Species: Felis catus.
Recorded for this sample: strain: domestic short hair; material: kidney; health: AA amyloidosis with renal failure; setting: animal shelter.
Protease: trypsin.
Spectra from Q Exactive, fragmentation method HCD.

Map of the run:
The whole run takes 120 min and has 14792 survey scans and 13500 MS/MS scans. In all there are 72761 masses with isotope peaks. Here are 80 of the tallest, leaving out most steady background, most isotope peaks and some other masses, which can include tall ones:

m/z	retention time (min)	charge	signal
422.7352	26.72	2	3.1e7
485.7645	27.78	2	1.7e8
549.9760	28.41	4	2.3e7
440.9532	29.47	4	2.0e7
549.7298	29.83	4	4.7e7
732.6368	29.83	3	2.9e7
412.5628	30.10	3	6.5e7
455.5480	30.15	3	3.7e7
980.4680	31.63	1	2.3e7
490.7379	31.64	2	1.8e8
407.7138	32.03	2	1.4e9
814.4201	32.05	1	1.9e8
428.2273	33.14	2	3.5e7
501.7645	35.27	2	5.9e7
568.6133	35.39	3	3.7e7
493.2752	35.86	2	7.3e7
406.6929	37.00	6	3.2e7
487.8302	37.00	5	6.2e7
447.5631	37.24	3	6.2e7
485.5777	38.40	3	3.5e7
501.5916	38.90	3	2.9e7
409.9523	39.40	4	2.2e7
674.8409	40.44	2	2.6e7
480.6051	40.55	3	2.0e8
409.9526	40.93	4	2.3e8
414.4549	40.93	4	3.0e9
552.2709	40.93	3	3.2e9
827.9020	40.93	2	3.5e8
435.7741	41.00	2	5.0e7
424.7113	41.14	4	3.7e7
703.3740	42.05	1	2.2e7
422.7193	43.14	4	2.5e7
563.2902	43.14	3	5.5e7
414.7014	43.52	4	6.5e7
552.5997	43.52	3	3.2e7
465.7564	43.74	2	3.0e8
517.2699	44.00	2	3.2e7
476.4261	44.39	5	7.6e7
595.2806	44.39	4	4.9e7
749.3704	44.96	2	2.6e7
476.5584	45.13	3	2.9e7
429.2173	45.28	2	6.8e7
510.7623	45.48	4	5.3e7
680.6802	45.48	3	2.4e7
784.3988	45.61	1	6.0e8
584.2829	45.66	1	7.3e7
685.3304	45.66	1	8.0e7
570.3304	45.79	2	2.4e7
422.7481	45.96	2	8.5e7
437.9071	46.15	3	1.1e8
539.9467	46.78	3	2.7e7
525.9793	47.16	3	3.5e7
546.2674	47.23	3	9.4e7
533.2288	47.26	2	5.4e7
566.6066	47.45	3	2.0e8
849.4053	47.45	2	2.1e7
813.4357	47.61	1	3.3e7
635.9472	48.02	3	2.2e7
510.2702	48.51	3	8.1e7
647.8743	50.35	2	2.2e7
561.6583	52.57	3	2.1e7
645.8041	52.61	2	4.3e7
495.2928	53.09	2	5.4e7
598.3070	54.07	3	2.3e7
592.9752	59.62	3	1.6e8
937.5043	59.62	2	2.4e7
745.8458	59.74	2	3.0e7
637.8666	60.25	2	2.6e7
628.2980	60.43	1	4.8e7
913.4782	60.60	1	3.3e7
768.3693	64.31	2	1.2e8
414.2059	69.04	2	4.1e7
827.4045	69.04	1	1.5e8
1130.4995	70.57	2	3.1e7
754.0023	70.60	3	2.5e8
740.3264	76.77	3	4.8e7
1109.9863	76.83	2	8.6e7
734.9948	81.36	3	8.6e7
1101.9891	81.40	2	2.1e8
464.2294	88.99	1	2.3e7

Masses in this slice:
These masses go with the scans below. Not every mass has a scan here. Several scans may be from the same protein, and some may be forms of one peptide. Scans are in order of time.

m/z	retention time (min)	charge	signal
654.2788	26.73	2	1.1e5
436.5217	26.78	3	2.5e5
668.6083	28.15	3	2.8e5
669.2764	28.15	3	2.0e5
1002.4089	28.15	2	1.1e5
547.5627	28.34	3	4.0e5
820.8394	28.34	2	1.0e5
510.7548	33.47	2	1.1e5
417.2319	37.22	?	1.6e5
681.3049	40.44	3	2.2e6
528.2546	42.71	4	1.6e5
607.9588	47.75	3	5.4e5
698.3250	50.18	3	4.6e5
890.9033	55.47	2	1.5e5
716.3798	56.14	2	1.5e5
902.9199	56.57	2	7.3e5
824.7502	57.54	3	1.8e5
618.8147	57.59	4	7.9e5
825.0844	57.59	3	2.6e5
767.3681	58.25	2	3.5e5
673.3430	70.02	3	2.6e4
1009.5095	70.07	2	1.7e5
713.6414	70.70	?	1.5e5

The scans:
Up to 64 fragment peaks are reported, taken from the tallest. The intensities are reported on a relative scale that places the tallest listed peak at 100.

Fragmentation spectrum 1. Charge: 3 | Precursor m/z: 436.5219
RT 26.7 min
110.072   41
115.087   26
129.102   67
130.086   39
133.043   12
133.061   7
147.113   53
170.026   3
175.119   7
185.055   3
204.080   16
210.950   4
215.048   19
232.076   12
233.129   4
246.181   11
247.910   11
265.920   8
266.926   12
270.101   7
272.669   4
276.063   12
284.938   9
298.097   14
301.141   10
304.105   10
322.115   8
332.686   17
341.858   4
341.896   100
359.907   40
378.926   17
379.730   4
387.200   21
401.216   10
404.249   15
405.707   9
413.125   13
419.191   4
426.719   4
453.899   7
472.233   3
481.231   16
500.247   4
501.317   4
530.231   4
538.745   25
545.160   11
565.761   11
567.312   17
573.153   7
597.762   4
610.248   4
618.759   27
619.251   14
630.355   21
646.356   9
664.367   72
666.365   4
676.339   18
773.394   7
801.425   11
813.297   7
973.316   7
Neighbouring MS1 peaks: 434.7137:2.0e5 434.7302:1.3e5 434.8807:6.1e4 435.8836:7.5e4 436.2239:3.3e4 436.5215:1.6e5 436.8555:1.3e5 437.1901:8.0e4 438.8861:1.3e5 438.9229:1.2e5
Marked peaks:
147.113: y(1)
246.181: y(2)
404.249: y(4)
567.312: y(5)
664.367: y(6)
332.686: y(6)++
801.425: y(7)
401.216: y(7)++
481.231: y(8)++
538.745: y(9)++
618.759: y(10)++
232.076: b(2)
129.102: y(1)-H2O
130.086: y(1)-NH3
646.356: y(6)-H2O
530.231: y(9)-NH3++
610.248: y(10)-NH3++
204.080: a(2)
270.101: internal-C[Carbamidomethyl]H-CO
276.063: internal-C[Carbamidomethyl]D
298.097: internal-C[Carbamidomethyl]H
413.125: internal-DC[Carbamidomethyl]H
419.191: internal-PYGT
573.153: internal-C[Carbamidomethyl]DC[Carbamidomethyl]H
110.072: imm. H
133.043: imm. C(cam)
First choice: AC[Carbamidomethyl]DC[Carbamidomethyl]HPYGTVK (confidence 0.99)

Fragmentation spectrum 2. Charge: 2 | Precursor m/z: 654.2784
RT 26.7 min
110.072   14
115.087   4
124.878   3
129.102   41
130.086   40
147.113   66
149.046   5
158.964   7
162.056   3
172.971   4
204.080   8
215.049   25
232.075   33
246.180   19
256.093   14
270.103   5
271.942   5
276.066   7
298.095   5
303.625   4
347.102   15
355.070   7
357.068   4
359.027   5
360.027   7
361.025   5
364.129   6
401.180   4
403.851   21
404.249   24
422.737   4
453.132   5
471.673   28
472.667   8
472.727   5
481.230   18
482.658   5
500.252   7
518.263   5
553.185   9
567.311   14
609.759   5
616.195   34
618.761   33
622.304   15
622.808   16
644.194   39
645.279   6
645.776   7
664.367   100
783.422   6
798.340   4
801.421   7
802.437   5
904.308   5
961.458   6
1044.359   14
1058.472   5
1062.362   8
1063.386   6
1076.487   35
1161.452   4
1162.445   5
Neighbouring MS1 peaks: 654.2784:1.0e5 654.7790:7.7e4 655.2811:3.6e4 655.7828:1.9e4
Same neutral mass as scan 1, in a different charge state and at about the same time. Recurring here: that scan's y(1), y(2), y(4), y(5), y(6), y(7), y(8)++ and y(10)++.
Marked peaks:
147.113: y(1)
246.180: y(2)
404.249: y(4)
567.311: y(5)
664.367: y(6)
801.421: y(7)
961.458: y(8)
481.230: y(8)++
1076.487: y(9)
618.761: y(10)++
232.075: b(2)
347.102: b(3)
644.194: b(5)
904.308: b(7)
1062.362: b(9)
1161.452: b(10)
129.102: y(1)-H2O
130.086: y(1)-NH3
783.422: y(7)-H2O
1058.472: y(9)-H2O
609.759: y(10)-H2O++
1044.359: b(9)-H2O
204.080: a(2)
616.195: a(5)
645.279: p-H2O++
645.776: p-NH3++
270.103: internal-C[Carbamidomethyl]H-CO
276.066: internal-C[Carbamidomethyl]D
298.095: internal-C[Carbamidomethyl]H
518.263: internal-PYGTV
110.072: imm. H
1162.445: b(10) isotope
First choice: AC[Carbamidomethyl]DC[Carbamidomethyl]HPYGTVK (confidence 0.99)

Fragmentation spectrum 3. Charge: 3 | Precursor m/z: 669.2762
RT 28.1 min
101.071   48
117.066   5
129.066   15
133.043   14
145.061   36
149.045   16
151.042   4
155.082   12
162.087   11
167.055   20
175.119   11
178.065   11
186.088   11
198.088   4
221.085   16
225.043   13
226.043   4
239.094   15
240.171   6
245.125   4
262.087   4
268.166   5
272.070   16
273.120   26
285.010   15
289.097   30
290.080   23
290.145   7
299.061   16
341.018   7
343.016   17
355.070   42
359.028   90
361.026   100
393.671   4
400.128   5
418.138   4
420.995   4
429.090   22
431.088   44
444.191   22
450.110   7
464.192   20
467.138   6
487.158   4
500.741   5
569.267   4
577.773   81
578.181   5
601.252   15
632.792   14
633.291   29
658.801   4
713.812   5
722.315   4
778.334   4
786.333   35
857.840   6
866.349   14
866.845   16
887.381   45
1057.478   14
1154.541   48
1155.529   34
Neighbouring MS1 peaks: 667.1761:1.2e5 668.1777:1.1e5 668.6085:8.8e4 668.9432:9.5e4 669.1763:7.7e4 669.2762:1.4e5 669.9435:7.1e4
Marked peaks:
175.119: y(1)
464.192: y(3)
601.252: y(4)
786.333: y(6)
393.671: y(6)++
887.381: y(7)
444.191: y(7)++
500.741: y(8)++
1057.478: y(9)
1154.541: y(10)
577.773: y(10)++
866.349: y(14)++
145.061: b(2)
273.120: b(3)
569.267: y(10)-NH3++
632.792: y(11)-H2O++
633.291: y(11)-NH3++
857.840: y(14)-NH3++
117.066: a(2)
245.125: a(3)
268.166: internal-PGI
400.128: internal-QC[Carbamidomethyl]E-H2O
418.138: internal-QC[Carbamidomethyl]E
450.110: internal-C[Carbamidomethyl]EC[Carbamidomethyl]
101.071: imm. Q
133.043: imm. C(cam)
866.845: y(14)++ isotope
First choice: SGQC[Carbamidomethyl]EC[Carbamidomethyl]QPGITGQHC[Carbamidomethyl]ER with an M+2 precursor (confidence 0.95)

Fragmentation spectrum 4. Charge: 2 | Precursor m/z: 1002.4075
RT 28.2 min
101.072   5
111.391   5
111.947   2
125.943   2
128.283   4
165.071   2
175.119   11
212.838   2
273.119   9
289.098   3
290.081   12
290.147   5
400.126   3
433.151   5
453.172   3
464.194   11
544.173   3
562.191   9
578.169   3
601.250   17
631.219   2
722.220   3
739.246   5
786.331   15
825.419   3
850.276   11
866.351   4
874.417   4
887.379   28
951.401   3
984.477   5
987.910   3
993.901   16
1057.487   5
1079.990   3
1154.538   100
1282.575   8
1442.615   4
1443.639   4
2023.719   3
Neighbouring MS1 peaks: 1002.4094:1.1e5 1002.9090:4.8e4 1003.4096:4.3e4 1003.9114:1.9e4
Marked peaks:
175.119: y(1)
464.194: y(3)
601.250: y(4)
786.331: y(6)
887.379: y(7)
1057.487: y(9)
1154.538: y(10)
1442.615: y(12)
866.351: y(14)++
273.119: b(3)
433.151: b(4)
562.191: b(5)
722.220: b(6)
850.276: b(7)
544.173: b(5)-H2O
993.901: p-NH3++
289.098: internal-QC[Carbamidomethyl]
290.081: internal-C[Carbamidomethyl]E
578.169: internal-QC[Carbamidomethyl]EC[Carbamidomethyl]
101.072: imm. Q
First choice: SGQC[Carbamidomethyl]EC[Carbamidomethyl]QPGITGQHC[Carbamidomethyl]ER (confidence 0.99)

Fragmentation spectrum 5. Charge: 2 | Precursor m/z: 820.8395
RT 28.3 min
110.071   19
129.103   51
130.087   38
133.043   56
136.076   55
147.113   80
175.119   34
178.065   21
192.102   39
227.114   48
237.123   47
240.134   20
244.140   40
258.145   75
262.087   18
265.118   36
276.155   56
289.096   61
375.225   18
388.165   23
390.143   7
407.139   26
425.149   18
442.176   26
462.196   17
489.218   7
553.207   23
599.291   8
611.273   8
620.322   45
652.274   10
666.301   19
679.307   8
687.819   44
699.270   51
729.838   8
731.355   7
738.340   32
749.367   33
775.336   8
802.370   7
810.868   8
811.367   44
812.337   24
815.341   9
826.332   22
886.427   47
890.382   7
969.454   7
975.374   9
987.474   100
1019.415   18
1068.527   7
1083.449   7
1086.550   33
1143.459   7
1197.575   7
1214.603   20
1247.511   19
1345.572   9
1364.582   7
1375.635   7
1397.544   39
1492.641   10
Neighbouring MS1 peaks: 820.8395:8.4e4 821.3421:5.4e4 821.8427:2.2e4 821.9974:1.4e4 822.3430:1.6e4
Marked peaks:
175.119: y(1)
666.301: y(5)
826.332: y(6)
1083.449: y(8)
1397.544: y(11)
699.270: y(11)++
244.140: b(2)
815.341: b(7)
975.374: b(8)
1143.459: b(10)
227.114: b(2)-NH3
812.337: p-NH3++
133.043: imm. C(cam)
136.076: imm. Y
First choice: SRPGC[Carbamidomethyl]QEC[Carbamidomethyl]PAC[Carbamidomethyl]YR (confidence 0.99)
Apparently also in the isolation window: YTC[Carbamidomethyl]QVTHEGSTVEK (2+), giving y(1) 147.113, b(2) 265.118, y(2) 276.155, y(3) 375.225, b(3) 425.149, b(4) 553.207, y(6) 620.322, b(5) 652.274, y(7) 749.367, y(8) 886.427, b(7) 890.382, y(9) 987.474, y(11) 1214.603, b(13) 1492.641

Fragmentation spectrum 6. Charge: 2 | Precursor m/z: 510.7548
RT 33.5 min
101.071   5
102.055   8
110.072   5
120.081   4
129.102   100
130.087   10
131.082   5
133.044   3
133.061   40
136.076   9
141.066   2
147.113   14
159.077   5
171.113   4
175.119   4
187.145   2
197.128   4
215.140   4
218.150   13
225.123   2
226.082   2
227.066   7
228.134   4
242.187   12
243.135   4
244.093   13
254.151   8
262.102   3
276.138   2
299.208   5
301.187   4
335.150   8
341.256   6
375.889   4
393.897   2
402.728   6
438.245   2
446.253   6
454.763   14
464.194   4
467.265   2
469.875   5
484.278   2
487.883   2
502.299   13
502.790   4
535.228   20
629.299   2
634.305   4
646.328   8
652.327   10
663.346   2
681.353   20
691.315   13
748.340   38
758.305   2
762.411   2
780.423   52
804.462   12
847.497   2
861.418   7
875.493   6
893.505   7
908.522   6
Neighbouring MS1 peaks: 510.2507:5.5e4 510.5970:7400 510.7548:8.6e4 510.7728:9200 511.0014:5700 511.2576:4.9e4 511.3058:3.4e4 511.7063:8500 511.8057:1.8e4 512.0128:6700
Marked peaks:
175.119: y(1)
335.150: y(2)
464.194: y(3)
535.228: y(4)
634.305: y(5)
691.315: y(6)
748.340: y(7)
861.418: y(8)
159.077: b(2)
141.066: b(2)-H2O
254.151: b(3)-H2O
467.265: b(6)-H2O
131.082: a(2)
228.134: internal-LGG
102.055: imm. E
133.044: imm. C(cam)
First choice: GTLGGVAEC[Carbamidomethyl]R with an M+1 precursor (confidence 0.90)

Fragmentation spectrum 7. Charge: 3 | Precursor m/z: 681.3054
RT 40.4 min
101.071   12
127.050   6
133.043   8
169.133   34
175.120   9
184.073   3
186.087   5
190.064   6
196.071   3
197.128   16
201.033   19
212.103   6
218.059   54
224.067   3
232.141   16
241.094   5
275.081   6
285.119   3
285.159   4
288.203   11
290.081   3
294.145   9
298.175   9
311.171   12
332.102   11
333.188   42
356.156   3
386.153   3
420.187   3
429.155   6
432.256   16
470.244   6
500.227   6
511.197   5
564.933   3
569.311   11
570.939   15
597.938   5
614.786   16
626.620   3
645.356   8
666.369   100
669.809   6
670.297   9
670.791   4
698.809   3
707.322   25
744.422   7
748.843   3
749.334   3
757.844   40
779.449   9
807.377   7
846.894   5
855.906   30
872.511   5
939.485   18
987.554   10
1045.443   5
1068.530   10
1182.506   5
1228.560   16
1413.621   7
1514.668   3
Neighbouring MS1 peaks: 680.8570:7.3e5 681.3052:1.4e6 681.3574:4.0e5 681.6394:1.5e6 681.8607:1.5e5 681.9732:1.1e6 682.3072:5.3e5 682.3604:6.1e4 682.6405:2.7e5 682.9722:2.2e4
Marked peaks:
175.120: y(1)
232.141: y(2)
333.188: y(3)
432.256: y(4)
569.311: y(5)
285.159: y(5)++
666.369: y(6)
779.449: y(7)
939.485: y(8)
470.244: y(8)++
1068.530: y(9)
1228.560: y(10)
614.786: y(10)++
1413.621: y(12)
707.322: y(12)++
1514.668: y(13)
757.844: y(13)++
807.377: y(14)++
855.906: y(15)++
570.939: y(15)+++
218.059: b(2)
332.102: b(3)
429.155: b(4)
669.809: y(11)-H2O++
670.297: y(11)-NH3++
698.809: y(12)-NH3++
748.843: y(13)-H2O++
749.334: y(13)-NH3++
846.894: y(15)-H2O++
511.197: b(5)-NH3
190.064: a(2)
169.133: internal-PV-CO
186.087: internal-GQ
197.128: internal-PV
212.103: internal-NP
275.081: internal-C[Carbamidomethyl]N
290.081: internal-C[Carbamidomethyl]E
298.175: internal-PVT
311.171: internal-NPV
101.071: imm. Q
133.043: imm. C(cam)
First choice: GC[Carbamidomethyl]NPVTGQC[Carbamidomethyl]EC[Carbamidomethyl]LPHVTGR (confidence 0.99)

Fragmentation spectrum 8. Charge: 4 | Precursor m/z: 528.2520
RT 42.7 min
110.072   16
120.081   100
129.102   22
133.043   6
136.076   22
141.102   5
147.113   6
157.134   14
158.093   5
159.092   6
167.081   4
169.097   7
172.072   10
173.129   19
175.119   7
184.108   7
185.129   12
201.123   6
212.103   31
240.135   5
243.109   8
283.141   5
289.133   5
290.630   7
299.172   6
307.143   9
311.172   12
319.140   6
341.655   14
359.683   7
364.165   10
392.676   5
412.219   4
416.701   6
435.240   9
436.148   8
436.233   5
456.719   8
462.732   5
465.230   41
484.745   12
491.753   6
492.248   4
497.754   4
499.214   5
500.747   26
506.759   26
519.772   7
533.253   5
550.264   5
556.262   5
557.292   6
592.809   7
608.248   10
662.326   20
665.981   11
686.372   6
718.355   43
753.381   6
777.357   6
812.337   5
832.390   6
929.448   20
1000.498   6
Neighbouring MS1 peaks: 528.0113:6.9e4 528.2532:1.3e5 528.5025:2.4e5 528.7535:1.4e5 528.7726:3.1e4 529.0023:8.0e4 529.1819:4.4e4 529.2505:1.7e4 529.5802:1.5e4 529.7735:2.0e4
Marked peaks:
147.113: y(1)
307.143: y(2)
435.240: y(3)
550.264: y(4)
718.355: y(6)
359.683: y(6)++
832.390: y(7)
416.701: y(7)++
929.448: y(8)
465.230: y(8)++
1000.498: y(9)
500.747: y(9)++
557.292: y(10)++
592.809: y(11)++
289.133: b(2)
608.248: b(5)
812.337: b(7)
499.214: b(9)++
129.102: y(1)-H2O
456.719: y(8)-NH3++
133.043: a(1)
141.102: internal-AP-CO
157.134: internal-AL-CO
169.097: internal-AP
172.072: internal-GN
184.108: internal-PN-CO
185.129: internal-AL
212.103: internal-PN
243.109: internal-GNA
283.141: internal-APN
299.172: internal-NAL
319.140: internal-FGN
412.219: internal-PADK
120.081: imm. F
First choice: C[Carbamidomethyl]KDGFFGNALAPNPADKC[Carbamidomethyl]K (confidence 0.99)

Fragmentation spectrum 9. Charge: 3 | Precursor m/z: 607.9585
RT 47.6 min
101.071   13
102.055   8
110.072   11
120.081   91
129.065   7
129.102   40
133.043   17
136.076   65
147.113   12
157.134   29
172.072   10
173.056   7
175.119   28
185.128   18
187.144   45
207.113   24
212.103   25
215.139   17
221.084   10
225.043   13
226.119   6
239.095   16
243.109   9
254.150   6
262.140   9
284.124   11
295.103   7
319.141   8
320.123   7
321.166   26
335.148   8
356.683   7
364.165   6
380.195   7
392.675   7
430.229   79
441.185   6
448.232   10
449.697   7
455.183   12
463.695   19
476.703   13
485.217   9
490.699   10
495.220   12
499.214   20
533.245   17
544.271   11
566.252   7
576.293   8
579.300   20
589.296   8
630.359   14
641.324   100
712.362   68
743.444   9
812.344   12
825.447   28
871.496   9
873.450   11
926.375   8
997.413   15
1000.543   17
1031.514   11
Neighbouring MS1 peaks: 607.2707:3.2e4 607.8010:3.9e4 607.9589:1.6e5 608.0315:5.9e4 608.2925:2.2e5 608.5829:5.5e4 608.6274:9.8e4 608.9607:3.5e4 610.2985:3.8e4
Against scan 8, the neutral mass is about 288.13 Da lighter. The peaks in common include scan 8's b(7), b(9)++ and y(1). Moved by the same mass, divided by the ion's charge: scan 8's y(4) to 262.140 (y(2) here), y(6) to 430.229 (y(4) here), y(7) to 544.271 (y(5) here), y(8) to 641.324 (y(6) here), y(8)++ to 321.166 (y(6)++ here).
Marked peaks:
147.113: y(1)
262.140: y(2)
430.229: y(4)
544.271: y(5)
641.324: y(6)
321.166: y(6)++
712.362: y(7)
356.683: y(7)++
825.447: y(8)
812.344: b(7)
926.375: b(8)
463.695: b(8)++
997.413: b(9)
499.214: b(9)++
129.102: y(1)-H2O
455.183: b(8)-NH3++
490.699: b(9)-NH3++
133.043: a(1)
157.134: internal-AL-CO
172.072: internal-GN
173.056: internal-DG
185.128: internal-AL
212.103: internal-PN
243.109: internal-GNA
284.124: internal-PAD
319.141: internal-FGN
320.123: internal-DGF
380.195: internal-APNP
495.220: internal-PNPAD
120.081: imm. F
First choice: C[Carbamidomethyl]KDGFFGNALAPNPADK (confidence 0.99)

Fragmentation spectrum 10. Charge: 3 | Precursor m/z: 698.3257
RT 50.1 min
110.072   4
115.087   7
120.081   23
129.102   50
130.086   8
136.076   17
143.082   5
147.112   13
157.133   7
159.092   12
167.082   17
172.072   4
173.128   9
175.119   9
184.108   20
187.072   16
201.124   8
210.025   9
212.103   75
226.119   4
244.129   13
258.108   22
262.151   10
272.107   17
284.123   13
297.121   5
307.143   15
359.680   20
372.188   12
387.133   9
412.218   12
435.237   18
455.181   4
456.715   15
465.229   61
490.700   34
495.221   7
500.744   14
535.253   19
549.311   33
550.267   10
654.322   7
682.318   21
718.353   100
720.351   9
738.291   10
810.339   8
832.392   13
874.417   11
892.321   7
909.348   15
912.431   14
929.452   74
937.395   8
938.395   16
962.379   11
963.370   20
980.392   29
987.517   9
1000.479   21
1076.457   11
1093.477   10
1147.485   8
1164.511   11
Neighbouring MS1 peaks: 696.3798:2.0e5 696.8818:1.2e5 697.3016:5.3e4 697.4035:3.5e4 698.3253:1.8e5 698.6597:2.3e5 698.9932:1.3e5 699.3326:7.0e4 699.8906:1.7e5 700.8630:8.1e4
Against scan 8, the neutral mass is about 17.02 Da lighter. The peaks in common include that scan's y(4), y(6), y(6)++, y(7), y(8), y(8)++, y(9) and y(9)++. Moved by the same mass, divided by the ion's charge: that scan's b(2) to 272.107, b(9)++ to 490.700.
Marked peaks:
147.112: y(1)
307.143: y(2)
435.237: y(3)
550.267: y(4)
718.353: y(6)
359.680: y(6)++
832.392: y(7)
929.452: y(8)
465.229: y(8)++
1000.479: y(9)
500.744: y(9)++
272.107: b(2)
387.133: b(3)
738.291: b(6)
909.348: b(8)
455.181: b(8)++
980.392: b(9)
490.700: b(9)++
1093.477: b(10)
1164.511: b(11)
129.102: y(1)-H2O
130.086: y(1)-NH3
912.431: y(8)-NH3
456.715: y(8)-NH3++
892.321: b(8)-NH3
962.379: b(9)-H2O
963.370: b(9)-NH3
1076.457: b(10)-NH3
1147.485: b(11)-NH3
172.072: internal-GN
184.108: internal-PN-CO
187.072: internal-AD
212.103: internal-PN
244.129: internal-KD
284.123: internal-PAD
412.218: internal-PADK
495.221: internal-PNPAD
120.081: imm. F
First choice: C[Pyro-carbamidomethyl]KDGFFGNALAPNPADKC[Carbamidomethyl]K (confidence 0.75)

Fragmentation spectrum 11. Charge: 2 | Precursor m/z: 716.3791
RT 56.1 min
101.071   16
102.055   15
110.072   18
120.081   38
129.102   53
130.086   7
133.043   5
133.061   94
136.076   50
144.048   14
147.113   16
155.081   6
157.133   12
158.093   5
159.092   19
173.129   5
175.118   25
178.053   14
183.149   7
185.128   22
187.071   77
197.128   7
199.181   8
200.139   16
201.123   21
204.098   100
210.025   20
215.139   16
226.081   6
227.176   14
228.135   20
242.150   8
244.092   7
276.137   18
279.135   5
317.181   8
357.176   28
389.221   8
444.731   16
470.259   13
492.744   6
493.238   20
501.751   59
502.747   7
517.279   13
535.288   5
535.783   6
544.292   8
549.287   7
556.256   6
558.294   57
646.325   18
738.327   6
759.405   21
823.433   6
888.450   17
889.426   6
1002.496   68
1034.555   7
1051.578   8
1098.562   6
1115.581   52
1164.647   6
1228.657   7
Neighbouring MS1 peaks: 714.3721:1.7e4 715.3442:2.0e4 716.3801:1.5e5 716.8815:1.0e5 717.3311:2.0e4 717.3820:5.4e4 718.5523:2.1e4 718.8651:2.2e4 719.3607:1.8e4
Marked peaks:
133.061: y(1)
204.098: y(2)
317.181: y(3)
276.137: b(2)
389.221: b(3)
517.279: b(4)
646.325: b(5)
759.405: b(6)
888.450: b(7)
444.731: b(7)++
1002.496: b(8)
501.751: b(8)++
1115.581: b(9)
558.294: b(9)++
1228.657: b(10)
187.071: y(2)-NH3
492.744: b(8)-H2O++
493.238: b(8)-NH3++
1051.578: b(9)-CH4SO
1098.562: b(9)-NH3
549.287: b(9)-H2O++
157.133: internal-IA-CO
185.128: internal-IA
199.181: internal-LI-CO
200.139: internal-NL-CO
226.081: internal-EN-H2O
227.176: internal-LI
228.135: internal-NL
242.150: internal-LQ
244.092: internal-EN
357.176: internal-LEN
470.259: internal-LENL
101.071: imm. Q
102.055: imm. E
First choice: M[Oxidation]KLQELENLIAN (confidence 0.99)

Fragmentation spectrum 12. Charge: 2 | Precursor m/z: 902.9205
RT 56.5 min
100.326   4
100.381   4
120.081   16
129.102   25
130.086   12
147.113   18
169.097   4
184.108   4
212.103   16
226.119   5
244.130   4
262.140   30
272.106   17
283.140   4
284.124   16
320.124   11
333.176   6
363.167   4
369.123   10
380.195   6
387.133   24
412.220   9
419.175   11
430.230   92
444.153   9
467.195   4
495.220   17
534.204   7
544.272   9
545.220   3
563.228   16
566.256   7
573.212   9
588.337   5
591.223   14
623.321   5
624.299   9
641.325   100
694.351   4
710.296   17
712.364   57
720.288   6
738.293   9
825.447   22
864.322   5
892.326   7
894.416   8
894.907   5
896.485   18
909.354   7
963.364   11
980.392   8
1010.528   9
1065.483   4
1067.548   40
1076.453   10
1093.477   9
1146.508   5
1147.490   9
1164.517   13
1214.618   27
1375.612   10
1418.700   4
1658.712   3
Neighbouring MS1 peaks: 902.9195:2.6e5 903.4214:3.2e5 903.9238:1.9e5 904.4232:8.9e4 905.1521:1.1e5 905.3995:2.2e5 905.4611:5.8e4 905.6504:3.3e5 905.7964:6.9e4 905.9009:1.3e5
Against scan 9, this peptide measures about 17.03 Da lighter. The peaks in common include scan 9's y(1), y(2), y(4), y(5), y(6), y(7) and y(8). Shifted by that mass: that scan's b(8) to 909.354, b(9) to 980.392.
Marked peaks:
147.113: y(1)
262.140: y(2)
333.176: y(3)
430.230: y(4)
544.272: y(5)
641.325: y(6)
712.364: y(7)
825.447: y(8)
896.485: y(9)
1010.528: y(10)
1067.548: y(11)
1214.618: y(12)
1418.700: y(14)
272.106: b(2)
387.133: b(3)
444.153: b(4)
591.223: b(5)
738.293: b(6)
909.354: b(8)
980.392: b(9)
1093.477: b(10)
1164.517: b(11)
1375.612: b(13)
1658.712: b(16)
129.102: y(1)-H2O
130.086: y(1)-NH3
244.130: y(2)-H2O
412.220: y(4)-H2O
623.321: y(6)-H2O
624.299: y(6)-NH3
694.351: y(7)-H2O
369.123: b(3)-H2O
573.212: b(5)-H2O
720.288: b(6)-H2O
892.326: b(8)-NH3
963.364: b(9)-NH3
1076.453: b(10)-NH3
1146.508: b(11)-H2O
1147.490: b(11)-NH3
563.228: a(5)
710.296: a(6)
1065.483: a(10)
894.416: p-NH3++
169.097: internal-AP
184.108: internal-PN-CO
212.103: internal-PN
283.140: internal-APN
284.124: internal-PAD
320.124: internal-DGF
380.195: internal-APNP
467.195: internal-DGFF
495.220: internal-PNPAD
120.081: imm. F
First choice: C[Pyro-carbamidomethyl]KDGFFGNALAPNPADK (confidence 0.75)

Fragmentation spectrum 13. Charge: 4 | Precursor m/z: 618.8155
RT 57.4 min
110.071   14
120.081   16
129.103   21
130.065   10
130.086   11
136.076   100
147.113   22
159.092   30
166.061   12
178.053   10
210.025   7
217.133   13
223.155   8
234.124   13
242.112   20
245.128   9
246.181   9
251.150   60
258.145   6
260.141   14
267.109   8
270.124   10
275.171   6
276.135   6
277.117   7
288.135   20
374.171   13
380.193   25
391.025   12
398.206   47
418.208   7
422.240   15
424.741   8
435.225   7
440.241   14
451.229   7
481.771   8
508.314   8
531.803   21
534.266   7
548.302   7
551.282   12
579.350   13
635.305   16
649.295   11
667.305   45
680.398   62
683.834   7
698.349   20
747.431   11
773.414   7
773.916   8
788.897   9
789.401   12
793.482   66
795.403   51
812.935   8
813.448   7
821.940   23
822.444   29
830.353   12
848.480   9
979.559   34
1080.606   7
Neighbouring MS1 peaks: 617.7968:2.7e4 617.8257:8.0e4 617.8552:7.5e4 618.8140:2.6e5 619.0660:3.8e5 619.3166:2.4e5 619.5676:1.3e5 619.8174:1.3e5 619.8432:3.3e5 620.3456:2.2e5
Marked peaks:
147.113: y(1)
275.171: y(2)
422.240: y(3)
551.282: y(4)
698.349: y(5)
795.403: y(6)
398.206: y(6)++
773.414: y(12)++
821.940: y(13)++
548.302: y(13)+++
251.150: b(2)
380.193: b(3)
451.229: b(4)
667.305: b(6)
635.305: b(10)++
683.834: b(11)++
788.897: b(13)++
129.103: y(1)-H2O
130.086: y(1)-NH3
258.145: y(2)-NH3
812.935: y(13)-H2O++
534.266: b(5)-H2O
649.295: b(6)-H2O
223.155: a(2)
217.133: internal-PF-CO
245.128: internal-PF
267.109: internal-HE
276.135: internal-FQ
277.117: internal-FE
374.171: internal-PFE
440.241: internal-PWR
747.431: internal-PWRPPL
110.071: imm. H
120.081: imm. F
136.076: imm. Y
159.092: imm. W
773.916: y(12)++ isotope
789.401: b(13)++ isotope
822.444: y(13)++ isotope
First choice: LHEATDYPWRPPLTPFEFQK (confidence 0.99)

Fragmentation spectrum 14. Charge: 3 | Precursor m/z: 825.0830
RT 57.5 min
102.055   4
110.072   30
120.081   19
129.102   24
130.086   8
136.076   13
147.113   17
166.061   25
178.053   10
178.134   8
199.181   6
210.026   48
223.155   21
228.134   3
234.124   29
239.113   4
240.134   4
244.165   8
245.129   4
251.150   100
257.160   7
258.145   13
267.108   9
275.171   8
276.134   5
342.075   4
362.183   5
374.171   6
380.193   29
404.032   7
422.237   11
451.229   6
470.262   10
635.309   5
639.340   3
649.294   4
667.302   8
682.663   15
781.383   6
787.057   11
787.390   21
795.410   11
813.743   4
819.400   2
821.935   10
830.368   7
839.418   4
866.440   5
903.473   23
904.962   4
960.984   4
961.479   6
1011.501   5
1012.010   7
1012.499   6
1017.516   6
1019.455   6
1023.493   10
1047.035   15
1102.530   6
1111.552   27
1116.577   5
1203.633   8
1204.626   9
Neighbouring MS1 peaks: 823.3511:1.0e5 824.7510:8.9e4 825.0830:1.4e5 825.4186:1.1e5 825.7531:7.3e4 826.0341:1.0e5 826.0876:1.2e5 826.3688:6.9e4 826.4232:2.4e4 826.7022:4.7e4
Marked peaks:
147.113: y(1)
275.171: y(2)
422.237: y(3)
795.410: y(6)
1203.633: y(10)
821.935: y(13)++
903.473: y(14)++
960.984: y(15)++
1011.501: y(16)++
1047.035: y(17)++
1111.552: y(18)++
787.057: y(19)+++
251.150: b(2)
380.193: b(3)
451.229: b(4)
667.302: b(6)
830.368: b(7)
635.309: b(10)++
839.418: b(14)++
961.479: b(16)++
129.102: y(1)-H2O
130.086: y(1)-NH3
257.160: y(2)-H2O
258.145: y(2)-NH3
1102.530: y(18)-H2O++
362.183: b(3)-H2O
649.294: b(6)-H2O
223.155: a(2)
239.113: internal-HE-CO
245.129: internal-PF
267.108: internal-HE
276.134: internal-FQ
374.171: internal-PFE
102.055: imm. E
110.072: imm. H
120.081: imm. F
136.076: imm. Y
787.390: y(19)+++ isotope
1012.010: y(16)++ isotope
1204.626: y(10) isotope
First choice: LHEATDYPWRPPLTPFEFQK with an M+1 precursor (confidence 0.99)

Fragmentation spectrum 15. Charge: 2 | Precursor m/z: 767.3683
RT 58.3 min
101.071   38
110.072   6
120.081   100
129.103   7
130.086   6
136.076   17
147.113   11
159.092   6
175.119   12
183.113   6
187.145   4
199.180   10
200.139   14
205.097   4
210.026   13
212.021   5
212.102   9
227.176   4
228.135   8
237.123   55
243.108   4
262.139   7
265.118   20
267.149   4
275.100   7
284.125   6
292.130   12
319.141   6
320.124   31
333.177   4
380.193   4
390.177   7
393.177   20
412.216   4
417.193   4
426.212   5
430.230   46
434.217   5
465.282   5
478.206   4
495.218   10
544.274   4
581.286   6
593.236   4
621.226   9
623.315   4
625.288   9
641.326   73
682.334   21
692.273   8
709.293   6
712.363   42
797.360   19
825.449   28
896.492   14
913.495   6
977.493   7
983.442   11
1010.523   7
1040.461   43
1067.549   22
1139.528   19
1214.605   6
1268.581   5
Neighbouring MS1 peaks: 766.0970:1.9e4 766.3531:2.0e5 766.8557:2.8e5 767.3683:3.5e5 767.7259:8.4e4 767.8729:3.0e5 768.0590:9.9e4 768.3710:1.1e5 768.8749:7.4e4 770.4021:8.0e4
Against scan 9, the neutral mass is about 288.13 Da lighter. The peaks in common include that scan's y(1), y(2), y(4), y(5), y(6), y(7) and y(8). Shifted by that mass: scan 9's b(9) to 709.293 (b(7) here).
Marked peaks:
147.113: y(1)
262.139: y(2)
333.177: y(3)
430.230: y(4)
544.274: y(5)
641.326: y(6)
712.363: y(7)
825.449: y(8)
896.492: y(9)
1010.523: y(10)
1067.549: y(11)
1214.605: y(12)
320.124: b(3)
709.293: b(7)
129.103: y(1)-H2O
130.086: y(1)-NH3
412.216: y(4)-H2O
623.315: y(6)-H2O
621.226: b(6)-NH3
692.273: b(7)-NH3
292.130: a(3)
205.097: internal-GF
212.102: internal-PN
243.108: internal-GNA
284.125: internal-PAD
319.141: internal-FGN
380.193: internal-APNP
390.177: internal-FGNA
495.218: internal-PNPAD
120.081: imm. F
First choice: DGFFGNALAPNPADK (confidence 0.99)

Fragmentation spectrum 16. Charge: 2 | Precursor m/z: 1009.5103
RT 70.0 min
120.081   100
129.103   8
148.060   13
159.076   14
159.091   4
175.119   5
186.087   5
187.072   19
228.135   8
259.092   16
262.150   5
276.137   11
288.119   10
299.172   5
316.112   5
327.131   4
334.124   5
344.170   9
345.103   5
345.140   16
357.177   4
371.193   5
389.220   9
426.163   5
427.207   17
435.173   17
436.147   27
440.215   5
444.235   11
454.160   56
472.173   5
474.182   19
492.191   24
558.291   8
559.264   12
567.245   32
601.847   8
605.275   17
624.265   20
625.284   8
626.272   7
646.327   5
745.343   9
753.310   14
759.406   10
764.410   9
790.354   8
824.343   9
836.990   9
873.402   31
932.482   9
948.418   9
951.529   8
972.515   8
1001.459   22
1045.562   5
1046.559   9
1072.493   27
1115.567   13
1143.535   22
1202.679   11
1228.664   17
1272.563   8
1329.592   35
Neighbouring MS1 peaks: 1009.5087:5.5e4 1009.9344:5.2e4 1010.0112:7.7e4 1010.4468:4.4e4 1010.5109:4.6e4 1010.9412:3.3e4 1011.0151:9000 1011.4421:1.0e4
Against scan 11, this peptide measures about 586.26 Da heavier. Recurring here: scan 11's b(2), b(3), b(5), b(6), b(9), b(9)++ and b(10). Moved by the same mass: that scan's y(2) to 790.354 (y(8) here).
Marked peaks:
148.060: y(1)
334.124: y(3)
435.173: y(4)
492.191: y(5)
605.275: y(6)
790.354: y(8)
276.137: b(2)
389.220: b(3)
646.327: b(5)
759.406: b(6)
1115.567: b(9)
558.291: b(9)++
1228.664: b(10)
259.092: y(2)-H2O
316.112: y(3)-H2O
474.182: y(5)-H2O
288.119: internal-TGE
299.172: internal-IAN
345.140: internal-GTGE
357.177: internal-LEN
371.193: internal-LQE
First choice: M[Oxidation]KLQELENLIANLGTGEE (confidence 0.99)

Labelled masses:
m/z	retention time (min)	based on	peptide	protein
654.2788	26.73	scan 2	AC[Carbamidomethyl]DC[Carbamidomethyl]HPYGTVK	LAMC1
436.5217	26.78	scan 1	AC[Carbamidomethyl]DC[Carbamidomethyl]HPYGTVK	LAMC1
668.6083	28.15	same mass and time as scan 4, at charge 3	SGQC[Carbamidomethyl]EC[Carbamidomethyl]QPGITGQHC[Carbamidomethyl]ER	LAMC1
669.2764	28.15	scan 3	SGQC[Carbamidomethyl]EC[Carbamidomethyl]QPGITGQHC[Carbamidomethyl]ER with an M+2 precursor	LAMC1
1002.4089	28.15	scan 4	SGQC[Carbamidomethyl]EC[Carbamidomethyl]QPGITGQHC[Carbamidomethyl]ER	LAMC1
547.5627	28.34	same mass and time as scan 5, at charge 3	SRPGC[Carbamidomethyl]QEC[Carbamidomethyl]PAC[Carbamidomethyl]YR	LAMC1
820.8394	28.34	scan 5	SRPGC[Carbamidomethyl]QEC[Carbamidomethyl]PAC[Carbamidomethyl]YR	LAMC1
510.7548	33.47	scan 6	GTLGGVAEC[Carbamidomethyl]R with an M+1 precursor	-
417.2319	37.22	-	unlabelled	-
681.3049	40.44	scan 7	GC[Carbamidomethyl]NPVTGQC[Carbamidomethyl]EC[Carbamidomethyl]LPHVTGR	LAMC1
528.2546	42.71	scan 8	C[Carbamidomethyl]KDGFFGNALAPNPADKC[Carbamidomethyl]K	LAMC1
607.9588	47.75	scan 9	C[Carbamidomethyl]KDGFFGNALAPNPADK	LAMC1
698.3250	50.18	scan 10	C[Pyro-carbamidomethyl]KDGFFGNALAPNPADKC[Carbamidomethyl]K (uncertain)	LAMC1, if the peptide is right
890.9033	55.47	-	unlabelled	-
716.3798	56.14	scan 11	M[Oxidation]KLQELENLIAN	LAMC1
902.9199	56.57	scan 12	C[Pyro-carbamidomethyl]KDGFFGNALAPNPADK (uncertain)	LAMC1, if the peptide is right
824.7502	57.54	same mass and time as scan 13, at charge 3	LHEATDYPWRPPLTPFEFQK	LAMC1
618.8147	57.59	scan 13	LHEATDYPWRPPLTPFEFQK	LAMC1
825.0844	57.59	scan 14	LHEATDYPWRPPLTPFEFQK with an M+1 precursor	LAMC1
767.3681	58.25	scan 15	DGFFGNALAPNPADK	LAMC1
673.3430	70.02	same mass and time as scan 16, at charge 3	M[Oxidation]KLQELENLIANLGTGEE	LAMC1
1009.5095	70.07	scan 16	M[Oxidation]KLQELENLIANLGTGEE	LAMC1
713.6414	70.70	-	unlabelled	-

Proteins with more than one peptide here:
- Scans 1, 2, 3, 4, 5, 7, 8, 9, 11, 13, 14, 15 and 16: 10 peptides of Laminin subunit gamma 1 (LAMC1, A0ABI7WEM7). These scans cover residues 572-591, 809-838, 842-859, 896-912, 969-981 and 992-1009 of its 1554 residues. Scans 10 and 12 may belong here too.